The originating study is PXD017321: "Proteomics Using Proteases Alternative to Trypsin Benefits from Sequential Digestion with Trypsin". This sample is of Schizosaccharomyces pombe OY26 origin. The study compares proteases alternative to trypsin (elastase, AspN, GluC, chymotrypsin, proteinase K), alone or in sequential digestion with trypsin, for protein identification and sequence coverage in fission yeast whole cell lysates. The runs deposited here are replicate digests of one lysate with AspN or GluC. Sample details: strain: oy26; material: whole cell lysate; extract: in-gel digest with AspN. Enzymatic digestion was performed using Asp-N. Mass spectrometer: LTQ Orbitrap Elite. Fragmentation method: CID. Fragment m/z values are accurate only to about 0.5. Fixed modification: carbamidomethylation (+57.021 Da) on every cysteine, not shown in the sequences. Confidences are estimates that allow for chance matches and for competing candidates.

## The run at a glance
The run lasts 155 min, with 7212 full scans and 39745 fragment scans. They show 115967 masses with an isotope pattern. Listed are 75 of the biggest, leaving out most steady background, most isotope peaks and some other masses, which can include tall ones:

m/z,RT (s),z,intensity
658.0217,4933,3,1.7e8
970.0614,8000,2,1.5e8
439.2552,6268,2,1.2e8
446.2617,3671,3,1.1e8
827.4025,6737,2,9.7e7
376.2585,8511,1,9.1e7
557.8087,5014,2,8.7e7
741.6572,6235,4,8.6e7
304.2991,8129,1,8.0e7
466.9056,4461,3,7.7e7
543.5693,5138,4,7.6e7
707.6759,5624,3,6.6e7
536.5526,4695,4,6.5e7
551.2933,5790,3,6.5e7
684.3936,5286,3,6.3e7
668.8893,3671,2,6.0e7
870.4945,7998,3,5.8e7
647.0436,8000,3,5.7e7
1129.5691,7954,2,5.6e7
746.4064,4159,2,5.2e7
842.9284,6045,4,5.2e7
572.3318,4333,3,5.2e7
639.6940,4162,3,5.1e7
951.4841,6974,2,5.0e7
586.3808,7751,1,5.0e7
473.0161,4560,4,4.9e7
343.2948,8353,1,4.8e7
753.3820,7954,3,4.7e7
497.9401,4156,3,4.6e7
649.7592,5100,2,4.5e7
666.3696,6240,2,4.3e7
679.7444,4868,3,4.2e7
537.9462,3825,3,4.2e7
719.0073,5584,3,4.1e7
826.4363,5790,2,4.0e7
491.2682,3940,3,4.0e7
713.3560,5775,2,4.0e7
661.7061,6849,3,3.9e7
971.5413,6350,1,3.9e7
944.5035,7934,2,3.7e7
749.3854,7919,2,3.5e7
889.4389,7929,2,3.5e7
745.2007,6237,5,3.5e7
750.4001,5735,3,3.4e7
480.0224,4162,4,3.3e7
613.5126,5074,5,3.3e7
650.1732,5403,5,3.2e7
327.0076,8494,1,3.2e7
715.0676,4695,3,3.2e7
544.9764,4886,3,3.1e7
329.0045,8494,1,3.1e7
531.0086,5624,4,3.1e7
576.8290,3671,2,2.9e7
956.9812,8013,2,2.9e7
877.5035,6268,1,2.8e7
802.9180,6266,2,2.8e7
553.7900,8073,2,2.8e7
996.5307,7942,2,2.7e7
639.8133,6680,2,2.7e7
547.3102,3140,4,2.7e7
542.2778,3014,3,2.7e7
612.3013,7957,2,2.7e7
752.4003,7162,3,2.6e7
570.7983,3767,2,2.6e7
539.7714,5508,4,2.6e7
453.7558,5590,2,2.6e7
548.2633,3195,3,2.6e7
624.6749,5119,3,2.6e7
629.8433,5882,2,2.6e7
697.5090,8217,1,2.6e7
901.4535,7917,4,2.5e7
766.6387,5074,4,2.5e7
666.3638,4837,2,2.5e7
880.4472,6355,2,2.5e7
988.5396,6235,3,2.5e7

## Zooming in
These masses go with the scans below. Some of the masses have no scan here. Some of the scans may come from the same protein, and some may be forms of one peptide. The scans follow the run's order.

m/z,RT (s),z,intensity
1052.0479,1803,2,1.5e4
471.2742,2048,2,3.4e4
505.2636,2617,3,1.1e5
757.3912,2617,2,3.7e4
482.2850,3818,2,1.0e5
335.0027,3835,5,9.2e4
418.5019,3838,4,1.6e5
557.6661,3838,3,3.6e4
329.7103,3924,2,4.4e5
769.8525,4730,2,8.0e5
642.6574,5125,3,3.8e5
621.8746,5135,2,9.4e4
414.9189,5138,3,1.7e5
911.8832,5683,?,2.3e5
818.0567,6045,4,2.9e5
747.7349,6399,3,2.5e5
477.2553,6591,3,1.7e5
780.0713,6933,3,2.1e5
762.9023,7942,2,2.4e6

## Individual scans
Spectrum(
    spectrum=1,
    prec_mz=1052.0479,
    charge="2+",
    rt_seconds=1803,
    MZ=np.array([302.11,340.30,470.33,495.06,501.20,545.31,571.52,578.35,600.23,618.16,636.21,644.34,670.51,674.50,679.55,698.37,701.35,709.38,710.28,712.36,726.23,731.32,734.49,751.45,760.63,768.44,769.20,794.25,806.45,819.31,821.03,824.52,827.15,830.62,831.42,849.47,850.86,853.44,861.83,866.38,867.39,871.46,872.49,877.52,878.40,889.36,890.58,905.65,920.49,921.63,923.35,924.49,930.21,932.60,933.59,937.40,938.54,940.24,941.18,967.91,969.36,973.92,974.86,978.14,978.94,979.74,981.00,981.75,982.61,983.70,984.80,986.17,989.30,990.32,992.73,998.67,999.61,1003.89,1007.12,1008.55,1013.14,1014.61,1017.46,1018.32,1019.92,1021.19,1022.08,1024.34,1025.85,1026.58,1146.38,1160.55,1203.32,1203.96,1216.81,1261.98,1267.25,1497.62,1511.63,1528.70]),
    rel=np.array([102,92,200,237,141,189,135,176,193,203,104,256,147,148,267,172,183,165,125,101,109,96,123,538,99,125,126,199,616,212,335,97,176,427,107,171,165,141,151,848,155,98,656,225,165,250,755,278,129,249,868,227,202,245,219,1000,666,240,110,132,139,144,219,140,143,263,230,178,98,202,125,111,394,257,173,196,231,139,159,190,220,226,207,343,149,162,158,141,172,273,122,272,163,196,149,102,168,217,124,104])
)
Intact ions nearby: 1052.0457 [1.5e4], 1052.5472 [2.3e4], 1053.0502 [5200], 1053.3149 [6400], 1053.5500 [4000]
Candidate sequences: unidentified

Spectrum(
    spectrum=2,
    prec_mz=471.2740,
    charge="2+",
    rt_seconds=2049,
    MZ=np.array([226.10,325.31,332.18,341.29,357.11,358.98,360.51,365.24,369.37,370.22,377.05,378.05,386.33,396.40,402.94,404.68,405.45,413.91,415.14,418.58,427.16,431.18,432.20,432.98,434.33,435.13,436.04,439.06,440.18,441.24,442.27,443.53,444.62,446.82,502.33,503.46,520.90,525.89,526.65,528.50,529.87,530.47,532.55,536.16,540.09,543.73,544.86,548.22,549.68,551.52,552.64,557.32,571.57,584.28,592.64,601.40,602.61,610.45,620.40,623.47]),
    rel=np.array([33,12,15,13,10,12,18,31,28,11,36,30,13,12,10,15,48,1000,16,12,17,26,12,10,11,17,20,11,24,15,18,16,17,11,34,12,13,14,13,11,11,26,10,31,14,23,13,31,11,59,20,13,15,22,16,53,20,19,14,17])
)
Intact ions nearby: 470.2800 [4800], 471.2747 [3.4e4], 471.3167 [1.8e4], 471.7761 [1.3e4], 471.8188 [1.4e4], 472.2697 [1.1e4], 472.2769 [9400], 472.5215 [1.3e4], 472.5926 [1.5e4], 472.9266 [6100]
Candidate sequences:
  DPKVAVKNA (confidence 99%)
From: Ornithine carbamoyltransferase, mitochondrial (arg3, P31317)
Explained peaks:
- 365.24: y7(2+)
- 413.91: y8(2+)
- 431.18: y4
- 440.18: b4
- 502.33: y5
- 503.46: y5 M+1
- 584.28: y6-NH3
- 601.40: y6

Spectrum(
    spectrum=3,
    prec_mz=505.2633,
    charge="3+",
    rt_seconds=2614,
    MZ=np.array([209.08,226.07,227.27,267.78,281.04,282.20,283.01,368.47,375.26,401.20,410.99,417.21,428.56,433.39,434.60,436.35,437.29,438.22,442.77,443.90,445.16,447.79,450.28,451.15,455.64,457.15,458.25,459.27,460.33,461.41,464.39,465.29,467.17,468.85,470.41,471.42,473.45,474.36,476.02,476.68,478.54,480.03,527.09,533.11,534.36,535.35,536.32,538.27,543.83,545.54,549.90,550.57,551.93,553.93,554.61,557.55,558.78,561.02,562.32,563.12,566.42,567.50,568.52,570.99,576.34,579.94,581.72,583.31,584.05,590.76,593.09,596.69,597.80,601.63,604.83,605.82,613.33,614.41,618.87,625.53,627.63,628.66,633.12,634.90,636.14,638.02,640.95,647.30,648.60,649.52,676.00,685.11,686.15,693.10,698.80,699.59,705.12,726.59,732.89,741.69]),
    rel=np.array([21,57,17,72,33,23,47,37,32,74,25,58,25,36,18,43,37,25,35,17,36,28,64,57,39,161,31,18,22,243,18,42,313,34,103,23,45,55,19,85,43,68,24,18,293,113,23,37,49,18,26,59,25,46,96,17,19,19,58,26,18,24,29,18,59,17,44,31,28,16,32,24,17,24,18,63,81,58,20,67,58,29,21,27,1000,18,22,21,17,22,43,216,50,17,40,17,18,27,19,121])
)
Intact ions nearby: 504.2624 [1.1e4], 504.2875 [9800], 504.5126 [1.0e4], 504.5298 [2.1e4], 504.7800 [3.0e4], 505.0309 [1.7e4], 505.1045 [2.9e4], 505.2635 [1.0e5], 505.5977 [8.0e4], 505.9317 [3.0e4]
Candidate sequences:
  DKYRPQLYSRTS (confidence 99%)
From: Elongation factor Tu, mitochondrial (tuf1, Q9Y700)
Explained peaks:
- 450.28: y4
- 467.17: y11(3+)
- 470.41: b11(3+)
- 476.68: y8(2+)
- 554.61: y9(2+)
- 613.33: y5
- 636.14: y10(2+)

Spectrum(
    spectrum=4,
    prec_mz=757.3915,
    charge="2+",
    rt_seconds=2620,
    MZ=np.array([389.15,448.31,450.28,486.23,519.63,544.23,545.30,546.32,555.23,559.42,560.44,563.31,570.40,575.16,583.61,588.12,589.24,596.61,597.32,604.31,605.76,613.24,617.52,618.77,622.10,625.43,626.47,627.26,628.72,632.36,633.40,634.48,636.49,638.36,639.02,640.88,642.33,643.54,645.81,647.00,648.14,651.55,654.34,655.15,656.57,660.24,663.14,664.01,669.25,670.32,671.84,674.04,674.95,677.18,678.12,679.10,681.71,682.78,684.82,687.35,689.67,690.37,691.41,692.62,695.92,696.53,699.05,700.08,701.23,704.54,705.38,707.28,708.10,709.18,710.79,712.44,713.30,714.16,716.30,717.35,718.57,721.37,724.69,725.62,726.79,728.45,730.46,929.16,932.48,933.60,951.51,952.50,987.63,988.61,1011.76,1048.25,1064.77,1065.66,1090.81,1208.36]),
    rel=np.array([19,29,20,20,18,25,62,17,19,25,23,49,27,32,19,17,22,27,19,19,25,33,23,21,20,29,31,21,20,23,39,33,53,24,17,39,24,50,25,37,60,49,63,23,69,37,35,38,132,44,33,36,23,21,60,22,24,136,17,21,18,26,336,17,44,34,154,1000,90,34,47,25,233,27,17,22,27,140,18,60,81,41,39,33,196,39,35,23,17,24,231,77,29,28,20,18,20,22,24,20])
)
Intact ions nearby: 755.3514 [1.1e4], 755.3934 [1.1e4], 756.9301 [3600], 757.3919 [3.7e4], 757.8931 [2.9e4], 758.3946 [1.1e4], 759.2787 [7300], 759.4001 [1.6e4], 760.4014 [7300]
Candidate sequences:
  DKYRPQLYSRTS (confidence 99%)
From: Elongation factor Tu, mitochondrial (tuf1, Q9Y700)
Explained peaks:
- 450.28: y4
- 563.31: b4
- 613.24: y5
- 632.36: a5
- 642.33: b5-H2O
- 660.24: b5
- 700.08: y11(2+)
- 951.51: y8
- 952.50: y8 M+1

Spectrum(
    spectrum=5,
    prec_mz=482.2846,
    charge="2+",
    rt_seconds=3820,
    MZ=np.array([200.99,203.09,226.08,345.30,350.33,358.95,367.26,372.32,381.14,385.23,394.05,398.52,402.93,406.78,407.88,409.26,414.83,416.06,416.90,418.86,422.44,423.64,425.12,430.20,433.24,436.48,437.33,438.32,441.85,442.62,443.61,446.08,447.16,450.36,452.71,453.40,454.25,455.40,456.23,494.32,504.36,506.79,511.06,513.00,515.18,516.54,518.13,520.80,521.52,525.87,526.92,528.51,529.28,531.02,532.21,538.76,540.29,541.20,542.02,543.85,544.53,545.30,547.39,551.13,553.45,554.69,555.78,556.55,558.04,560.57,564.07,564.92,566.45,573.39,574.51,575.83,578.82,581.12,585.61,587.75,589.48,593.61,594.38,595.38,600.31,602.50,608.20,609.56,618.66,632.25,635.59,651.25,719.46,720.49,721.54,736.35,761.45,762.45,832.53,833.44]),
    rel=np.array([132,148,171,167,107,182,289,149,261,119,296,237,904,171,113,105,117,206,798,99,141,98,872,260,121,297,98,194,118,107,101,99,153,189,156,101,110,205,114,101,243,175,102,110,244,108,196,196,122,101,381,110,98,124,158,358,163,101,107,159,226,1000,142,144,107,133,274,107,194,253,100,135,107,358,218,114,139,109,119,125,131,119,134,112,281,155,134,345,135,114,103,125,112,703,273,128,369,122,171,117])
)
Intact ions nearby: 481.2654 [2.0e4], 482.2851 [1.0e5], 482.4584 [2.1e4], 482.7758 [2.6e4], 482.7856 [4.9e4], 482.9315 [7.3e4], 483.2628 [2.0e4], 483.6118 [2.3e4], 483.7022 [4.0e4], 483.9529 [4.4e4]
Candidate sequences:
  DKFRTIAL (confidence 98%)
From: SWI/SNF and RSC complexes subunit ssr2 (ssr2, O14470)
Explained peaks:
- 203.09: y2
- 226.08: b2-H2O
- 416.90: b7(2+) or y4
- 425.12: y7(2+)
- 547.39: b4
- 573.39: y5
- 720.49: y6
- 721.54: y6 M+1
- 761.45: b6
- 762.45: b6 M+1
- 832.53: b7
- 833.44: b7 M+1

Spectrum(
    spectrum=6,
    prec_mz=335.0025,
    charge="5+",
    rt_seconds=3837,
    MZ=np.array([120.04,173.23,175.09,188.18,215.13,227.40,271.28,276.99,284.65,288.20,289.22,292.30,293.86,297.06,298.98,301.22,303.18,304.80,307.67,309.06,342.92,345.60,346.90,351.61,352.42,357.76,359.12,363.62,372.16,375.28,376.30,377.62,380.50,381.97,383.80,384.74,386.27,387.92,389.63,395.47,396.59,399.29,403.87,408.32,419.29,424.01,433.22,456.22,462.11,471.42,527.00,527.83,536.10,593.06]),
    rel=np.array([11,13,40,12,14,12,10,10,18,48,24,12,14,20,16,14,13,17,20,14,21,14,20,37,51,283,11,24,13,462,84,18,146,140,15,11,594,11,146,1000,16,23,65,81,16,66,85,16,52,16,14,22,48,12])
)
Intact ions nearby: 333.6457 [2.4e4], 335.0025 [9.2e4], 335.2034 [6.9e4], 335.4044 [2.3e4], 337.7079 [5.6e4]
Candidate sequences:
  [Acetyl]-SFKKFPRHLLSIR (confidence 99%)
From: Ornithine carbamoyltransferase, mitochondrial (arg3, P31317)
Explained peaks:
- 175.09: y1
- 288.20: y2
- 357.76: b8(3+)
- 375.28: y3
- 376.30: y3 M+1
- 380.50: y9(3+) or b6-H2O(2+)
- 395.47: b9(3+)
- 433.22: b10(3+)
- 536.10: b8(2+)

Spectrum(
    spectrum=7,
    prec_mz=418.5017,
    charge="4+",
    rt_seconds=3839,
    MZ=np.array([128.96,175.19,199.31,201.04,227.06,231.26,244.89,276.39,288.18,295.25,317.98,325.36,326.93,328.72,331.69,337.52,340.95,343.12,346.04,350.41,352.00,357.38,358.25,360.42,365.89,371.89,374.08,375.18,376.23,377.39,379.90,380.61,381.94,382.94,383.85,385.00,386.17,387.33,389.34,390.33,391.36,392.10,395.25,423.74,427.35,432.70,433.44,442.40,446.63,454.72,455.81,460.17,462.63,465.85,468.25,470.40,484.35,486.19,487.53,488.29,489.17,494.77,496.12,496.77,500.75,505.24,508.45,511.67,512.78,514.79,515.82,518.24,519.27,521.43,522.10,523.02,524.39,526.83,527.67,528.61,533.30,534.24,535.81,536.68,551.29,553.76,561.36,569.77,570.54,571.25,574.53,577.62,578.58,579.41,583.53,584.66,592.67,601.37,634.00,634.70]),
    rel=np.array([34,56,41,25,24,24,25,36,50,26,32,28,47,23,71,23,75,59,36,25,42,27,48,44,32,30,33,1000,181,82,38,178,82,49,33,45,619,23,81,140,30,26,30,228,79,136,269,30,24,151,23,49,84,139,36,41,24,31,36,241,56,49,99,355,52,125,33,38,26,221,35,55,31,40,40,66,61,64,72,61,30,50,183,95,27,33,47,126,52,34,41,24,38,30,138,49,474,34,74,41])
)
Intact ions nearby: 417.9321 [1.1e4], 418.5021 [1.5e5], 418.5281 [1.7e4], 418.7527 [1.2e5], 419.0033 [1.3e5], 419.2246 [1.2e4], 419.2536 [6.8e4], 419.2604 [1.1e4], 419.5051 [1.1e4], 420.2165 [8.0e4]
The same neutral mass as scan 6, at another charge and at about the same time. Shared peaks include scan 6's b8(2+), y1, y2 and y3.
Candidate sequences:
  [Acetyl]-SFKKFPRHLLSIR (confidence 99%)
From: Ornithine carbamoyltransferase, mitochondrial (arg3, P31317)
Explained peaks:
- 175.19: y1
- 288.18: y2
- 375.18: y3
- 376.23: y3 M+1
- 389.34: b6(2+)
- 465.85: y11(3+)
- 488.29: y4
- 489.17: y4 M+1
- 496.77: y8(2+)
- 514.79: y12(3+)
- 533.30: b4
- 535.81: b8(2+)
- 569.77: y9(2+)
- 583.53: b9-H2O(2+) or y5-H2O
- 592.67: b9(2+)
- 601.37: y5

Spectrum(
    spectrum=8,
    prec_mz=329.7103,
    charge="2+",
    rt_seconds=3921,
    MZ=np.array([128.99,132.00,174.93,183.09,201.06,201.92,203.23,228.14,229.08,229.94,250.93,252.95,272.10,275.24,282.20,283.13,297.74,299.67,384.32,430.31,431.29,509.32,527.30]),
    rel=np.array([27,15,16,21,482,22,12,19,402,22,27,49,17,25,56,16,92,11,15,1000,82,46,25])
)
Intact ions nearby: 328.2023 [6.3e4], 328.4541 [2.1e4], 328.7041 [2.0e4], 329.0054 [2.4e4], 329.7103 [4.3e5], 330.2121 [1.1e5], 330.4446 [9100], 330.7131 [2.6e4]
Candidate sequences: unassigned

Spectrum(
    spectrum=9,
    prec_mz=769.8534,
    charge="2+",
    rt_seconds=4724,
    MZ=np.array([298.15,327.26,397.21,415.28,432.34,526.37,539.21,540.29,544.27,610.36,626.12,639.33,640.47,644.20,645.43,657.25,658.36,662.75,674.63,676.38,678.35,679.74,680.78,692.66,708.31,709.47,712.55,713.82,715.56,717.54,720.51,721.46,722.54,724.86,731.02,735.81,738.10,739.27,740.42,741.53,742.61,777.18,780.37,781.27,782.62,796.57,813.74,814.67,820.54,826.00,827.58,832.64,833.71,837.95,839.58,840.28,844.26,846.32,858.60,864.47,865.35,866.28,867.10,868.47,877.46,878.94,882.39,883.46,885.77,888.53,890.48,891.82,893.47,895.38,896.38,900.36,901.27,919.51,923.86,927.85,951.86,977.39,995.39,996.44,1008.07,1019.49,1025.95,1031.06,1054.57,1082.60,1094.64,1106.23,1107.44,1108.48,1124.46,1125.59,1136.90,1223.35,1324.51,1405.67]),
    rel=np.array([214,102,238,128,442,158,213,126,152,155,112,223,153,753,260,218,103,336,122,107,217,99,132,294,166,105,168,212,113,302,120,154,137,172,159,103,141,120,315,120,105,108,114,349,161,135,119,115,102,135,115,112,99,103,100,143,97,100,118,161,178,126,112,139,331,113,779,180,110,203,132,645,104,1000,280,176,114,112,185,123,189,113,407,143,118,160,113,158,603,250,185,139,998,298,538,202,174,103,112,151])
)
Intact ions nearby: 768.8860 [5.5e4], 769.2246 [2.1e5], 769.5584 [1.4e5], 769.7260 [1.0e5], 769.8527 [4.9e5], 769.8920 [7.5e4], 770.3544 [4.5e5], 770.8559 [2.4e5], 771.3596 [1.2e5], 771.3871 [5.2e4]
Candidate sequences:
  DVTVELTHPDPNDS (confidence 99%)
From: Elongation factor Tu, mitochondrial (tuf1, Q9Y700)
Explained peaks:
- 298.15: b3-H2O
- 397.21: b4-H2O
- 415.28: b4
- 544.27: b5
- 639.33: b6-H2O
- 644.20: y6
- 657.25: b6
- 658.36: b6 M+1
- 662.75: y12(2+)
- 717.54: b13(2+)
- 740.42: b7-H2O
- 741.53: b7-H2O M+1
- 781.27: y7
- 877.46: b8-H2O
- 882.39: y8
- 883.46: y8 M+1
- 895.38: b8
- 896.38: b8 M+1
- 977.39: y9-H2O
- 995.39: y9
- 996.44: y9 M+1
- 1107.44: b10
- 1108.48: b10 M+1
- 1124.46: y10
- 1125.59: y10 M+1
- 1324.51: y12

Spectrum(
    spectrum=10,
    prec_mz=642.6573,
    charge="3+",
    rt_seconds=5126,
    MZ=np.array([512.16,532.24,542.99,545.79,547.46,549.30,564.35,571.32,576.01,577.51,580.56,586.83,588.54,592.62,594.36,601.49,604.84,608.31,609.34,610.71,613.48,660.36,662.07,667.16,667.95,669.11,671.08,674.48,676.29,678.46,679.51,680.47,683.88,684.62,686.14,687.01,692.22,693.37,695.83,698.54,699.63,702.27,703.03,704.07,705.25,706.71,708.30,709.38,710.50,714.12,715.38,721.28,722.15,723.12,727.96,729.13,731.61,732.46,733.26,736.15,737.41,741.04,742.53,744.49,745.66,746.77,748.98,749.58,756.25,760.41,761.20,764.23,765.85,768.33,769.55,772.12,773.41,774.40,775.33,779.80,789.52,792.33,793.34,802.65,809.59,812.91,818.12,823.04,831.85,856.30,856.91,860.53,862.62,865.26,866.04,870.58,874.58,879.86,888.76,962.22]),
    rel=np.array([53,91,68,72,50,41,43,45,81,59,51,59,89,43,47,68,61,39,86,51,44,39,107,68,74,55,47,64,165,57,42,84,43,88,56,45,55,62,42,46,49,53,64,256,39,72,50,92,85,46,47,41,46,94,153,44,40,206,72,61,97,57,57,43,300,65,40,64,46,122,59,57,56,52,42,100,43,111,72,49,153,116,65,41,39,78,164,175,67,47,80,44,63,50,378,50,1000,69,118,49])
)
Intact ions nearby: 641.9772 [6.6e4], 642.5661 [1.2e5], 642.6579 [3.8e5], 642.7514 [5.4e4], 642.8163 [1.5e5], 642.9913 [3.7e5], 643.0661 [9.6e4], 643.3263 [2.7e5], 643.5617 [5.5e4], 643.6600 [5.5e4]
Candidate sequences:
  DVATLAKHASCPVINGLC (confidence 99%)
From: Ornithine carbamoyltransferase, mitochondrial (arg3, P31317)
Explained peaks:
- 676.29: b13(2+)
- 732.46: b14(2+)
- 789.52: b15(2+)
- 818.12: b16(2+)
- 856.91: y16(2+)
- 874.58: b17(2+)

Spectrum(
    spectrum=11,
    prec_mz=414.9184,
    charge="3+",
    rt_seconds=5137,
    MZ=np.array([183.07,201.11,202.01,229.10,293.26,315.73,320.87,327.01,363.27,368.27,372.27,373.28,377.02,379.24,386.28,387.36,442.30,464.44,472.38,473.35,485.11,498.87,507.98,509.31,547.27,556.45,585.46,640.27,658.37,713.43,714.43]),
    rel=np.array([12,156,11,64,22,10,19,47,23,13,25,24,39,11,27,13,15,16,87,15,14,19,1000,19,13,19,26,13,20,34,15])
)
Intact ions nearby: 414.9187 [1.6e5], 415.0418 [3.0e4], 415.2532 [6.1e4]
Candidate sequences:
  DLSRGEIVKLI (confidence 99%)
From: Ornithine carbamoyltransferase, mitochondrial (arg3, P31317)
Explained peaks:
- 201.11: a2
- 229.10: b2
- 293.26: y5(2+)
- 472.38: y4
- 473.35: y4 M+1
- 507.98: y9(2+)
- 585.46: y5
- 658.37: b6

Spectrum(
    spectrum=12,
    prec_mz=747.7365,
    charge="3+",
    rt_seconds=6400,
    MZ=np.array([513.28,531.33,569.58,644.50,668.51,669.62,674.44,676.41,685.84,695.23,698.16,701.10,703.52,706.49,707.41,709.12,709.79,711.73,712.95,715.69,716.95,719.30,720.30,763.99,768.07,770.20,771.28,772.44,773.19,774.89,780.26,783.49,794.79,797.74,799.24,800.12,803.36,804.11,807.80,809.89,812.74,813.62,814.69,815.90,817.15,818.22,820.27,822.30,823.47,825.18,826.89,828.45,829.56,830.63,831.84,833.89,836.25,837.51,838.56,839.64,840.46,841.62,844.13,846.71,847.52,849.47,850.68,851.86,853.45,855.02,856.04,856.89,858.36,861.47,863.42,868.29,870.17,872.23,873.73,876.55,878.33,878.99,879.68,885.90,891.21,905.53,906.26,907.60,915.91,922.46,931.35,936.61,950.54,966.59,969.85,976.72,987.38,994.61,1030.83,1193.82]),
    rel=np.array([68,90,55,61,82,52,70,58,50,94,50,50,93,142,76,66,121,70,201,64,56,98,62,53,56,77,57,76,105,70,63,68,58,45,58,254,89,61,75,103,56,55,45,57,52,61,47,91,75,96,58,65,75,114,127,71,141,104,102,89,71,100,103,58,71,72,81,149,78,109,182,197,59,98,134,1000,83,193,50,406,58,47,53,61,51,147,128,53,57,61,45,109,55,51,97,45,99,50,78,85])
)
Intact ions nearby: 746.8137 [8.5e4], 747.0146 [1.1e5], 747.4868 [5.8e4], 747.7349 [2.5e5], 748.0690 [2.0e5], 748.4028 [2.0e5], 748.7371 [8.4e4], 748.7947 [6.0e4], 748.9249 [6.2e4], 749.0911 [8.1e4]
Candidate sequences:
  DTSKVISSMVSGIVARVNKYS (confidence 90%)
From: Ornithine carbamoyltransferase, mitochondrial (arg3, P31317)
Explained peaks:
- 531.33: b5
- 837.51: y7
- 856.04: y16(2+)
- 905.53: y17(2+)
- 936.61: y8
- 969.85: y18(2+)
- 987.38: b19(2+)
- 1193.82: y11

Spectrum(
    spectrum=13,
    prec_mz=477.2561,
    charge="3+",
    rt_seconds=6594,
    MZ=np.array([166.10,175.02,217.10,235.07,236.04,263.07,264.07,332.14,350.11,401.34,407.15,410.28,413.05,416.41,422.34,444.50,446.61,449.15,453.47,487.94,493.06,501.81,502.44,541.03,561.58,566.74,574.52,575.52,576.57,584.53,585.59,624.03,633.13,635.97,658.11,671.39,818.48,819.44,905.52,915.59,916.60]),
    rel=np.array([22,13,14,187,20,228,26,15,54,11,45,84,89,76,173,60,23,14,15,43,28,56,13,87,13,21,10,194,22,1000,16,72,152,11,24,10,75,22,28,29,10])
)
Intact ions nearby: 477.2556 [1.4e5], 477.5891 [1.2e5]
Candidate sequences:
  DFSPFKKGFLPF (confidence 90%)
From: SWI/SNF and RSC complexes subunit ssr2 (ssr2, O14470)
Explained peaks:
- 166.10: y1
- 235.07: a2
- 263.07: y2 or b2
- 350.11: b3
- 422.34: b11(3+)
- 541.03: y9(2+)
- 575.52: b10-H2O(2+) or y10-H2O(2+)
- 584.53: y10(2+) or b10(2+)
- 624.03: b11-H2O(2+)
- 633.13: b11(2+)
- 658.11: y11(2+)

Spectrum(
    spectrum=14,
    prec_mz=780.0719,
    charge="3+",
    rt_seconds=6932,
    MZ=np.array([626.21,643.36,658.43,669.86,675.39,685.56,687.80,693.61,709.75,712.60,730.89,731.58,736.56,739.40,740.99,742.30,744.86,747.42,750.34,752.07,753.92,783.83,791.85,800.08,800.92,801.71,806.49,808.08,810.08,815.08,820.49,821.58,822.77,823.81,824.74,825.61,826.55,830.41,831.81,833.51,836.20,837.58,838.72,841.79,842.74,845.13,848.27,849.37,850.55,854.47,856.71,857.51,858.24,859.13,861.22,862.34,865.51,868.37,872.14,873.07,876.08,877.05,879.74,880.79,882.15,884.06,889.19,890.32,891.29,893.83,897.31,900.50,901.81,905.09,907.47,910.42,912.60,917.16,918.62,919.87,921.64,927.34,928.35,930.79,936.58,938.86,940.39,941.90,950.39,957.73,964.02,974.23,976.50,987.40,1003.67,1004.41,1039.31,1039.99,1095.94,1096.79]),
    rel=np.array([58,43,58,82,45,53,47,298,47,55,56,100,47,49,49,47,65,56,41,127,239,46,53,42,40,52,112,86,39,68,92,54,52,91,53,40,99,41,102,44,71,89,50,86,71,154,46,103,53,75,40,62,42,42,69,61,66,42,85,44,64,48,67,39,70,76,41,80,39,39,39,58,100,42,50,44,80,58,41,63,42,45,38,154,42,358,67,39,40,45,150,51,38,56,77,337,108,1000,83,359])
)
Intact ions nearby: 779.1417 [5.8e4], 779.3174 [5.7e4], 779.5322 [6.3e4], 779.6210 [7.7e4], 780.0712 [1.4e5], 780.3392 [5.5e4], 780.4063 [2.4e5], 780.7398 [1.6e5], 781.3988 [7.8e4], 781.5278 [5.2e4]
Candidate sequences:
  DSYITLPERKTDVPFLMAIE (confidence 99%)
From: Elongation factor Tu, mitochondrial (tuf1, Q9Y700)
Explained peaks:
- 669.86: b17(3+)
- 693.61: b18(3+) or b6
- 820.49: y7
- 821.58: y7 M+1
- 823.81: y14(2+)
- 930.79: y16(2+)
- 938.86: b16(2+)
- 1004.41: b17(2+)
- 1039.99: b18(2+)
- 1095.94: b19(2+)

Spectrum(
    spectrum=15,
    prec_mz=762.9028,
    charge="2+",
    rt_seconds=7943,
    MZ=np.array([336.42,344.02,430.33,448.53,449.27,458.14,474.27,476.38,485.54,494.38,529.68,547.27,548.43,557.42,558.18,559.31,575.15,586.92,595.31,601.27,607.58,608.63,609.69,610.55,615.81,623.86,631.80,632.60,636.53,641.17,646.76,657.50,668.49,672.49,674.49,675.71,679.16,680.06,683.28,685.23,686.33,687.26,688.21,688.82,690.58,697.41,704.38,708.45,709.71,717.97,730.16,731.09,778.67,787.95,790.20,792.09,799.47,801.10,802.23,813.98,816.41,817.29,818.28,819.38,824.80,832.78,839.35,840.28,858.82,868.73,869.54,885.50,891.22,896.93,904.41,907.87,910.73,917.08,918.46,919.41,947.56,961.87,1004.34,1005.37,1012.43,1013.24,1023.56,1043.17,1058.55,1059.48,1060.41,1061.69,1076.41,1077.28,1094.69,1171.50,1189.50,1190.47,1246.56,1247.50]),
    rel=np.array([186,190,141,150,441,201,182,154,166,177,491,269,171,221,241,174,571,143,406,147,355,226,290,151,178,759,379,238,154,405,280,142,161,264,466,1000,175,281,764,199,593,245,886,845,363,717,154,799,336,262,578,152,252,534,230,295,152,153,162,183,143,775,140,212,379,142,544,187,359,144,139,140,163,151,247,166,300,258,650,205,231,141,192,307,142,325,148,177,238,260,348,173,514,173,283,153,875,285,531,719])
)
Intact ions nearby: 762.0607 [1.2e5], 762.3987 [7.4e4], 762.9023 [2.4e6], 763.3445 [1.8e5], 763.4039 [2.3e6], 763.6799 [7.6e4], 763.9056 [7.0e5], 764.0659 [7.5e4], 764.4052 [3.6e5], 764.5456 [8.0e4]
Candidate sequences:
  DEVKTLMTSALGFL (confidence 99%)
From: Alkali-sensitive linkage protein 1 (asl1, Q09788)
Explained peaks:
- 344.02: b3
- 449.27: y4
- 686.33: b6
- 687.26: b6 M+1
- 708.45: y7
- 817.29: b7
- 818.28: b7 M+1
- 839.35: y8
- 840.28: y8 M+1
- 918.46: b8
- 919.41: b8 M+1
- 1005.37: b9
- 1058.55: b10-H2O
- 1059.48: b10-NH3
- 1076.41: b10
- 1077.28: b10 M+1
- 1171.50: b11-H2O
- 1189.50: b11
- 1190.47: b11 M+1
- 1246.56: b12

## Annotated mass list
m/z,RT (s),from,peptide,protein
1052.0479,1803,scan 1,no label,-
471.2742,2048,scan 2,DPKVAVKNA,arg3
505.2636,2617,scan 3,DKYRPQLYSRTS,tuf1
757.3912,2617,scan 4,DKYRPQLYSRTS,tuf1
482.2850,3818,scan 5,DKFRTIAL,ssr2
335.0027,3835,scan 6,[Acetyl]-SFKKFPRHLLSIR,arg3
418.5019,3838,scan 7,[Acetyl]-SFKKFPRHLLSIR,arg3
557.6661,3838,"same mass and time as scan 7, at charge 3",[Acetyl]-SFKKFPRHLLSIR,arg3
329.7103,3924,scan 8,no label,-
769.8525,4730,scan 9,DVTVELTHPDPNDS,tuf1
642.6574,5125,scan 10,DVATLAKHASCPVINGLC,arg3
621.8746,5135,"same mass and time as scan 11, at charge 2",DLSRGEIVKLI,arg3
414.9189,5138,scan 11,DLSRGEIVKLI,arg3
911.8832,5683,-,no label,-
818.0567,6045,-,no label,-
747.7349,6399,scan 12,DTSKVISSMVSGIVARVNKYS,arg3
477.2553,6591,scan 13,DFSPFKKGFLPF,ssr2
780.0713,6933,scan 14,DSYITLPERKTDVPFLMAIE,tuf1
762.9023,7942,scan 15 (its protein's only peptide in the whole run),DEVKTLMTSALGFL,asl1 (rests on one peptide)

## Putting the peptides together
- Scans 2, 6, 7, 10, 11 and 12: 5 peptides of Ornithine carbamoyltransferase, mitochondrial (arg3, P31317). These scans cover residues 2-25, 99-137 and 222-230 of its 327 residues.
- Scans 3, 4, 9 and 14: 3 peptides of Elongation factor Tu, mitochondrial (tuf1, Q9Y700). These scans cover residues 239-258 and 367-392 of its 439 residues.
- Scans 5 and 13: 2 peptides of SWI/SNF and RSC complexes subunit ssr2 (ssr2, O14470). These scans cover residues 304-315 and 496-503 of its 503 residues.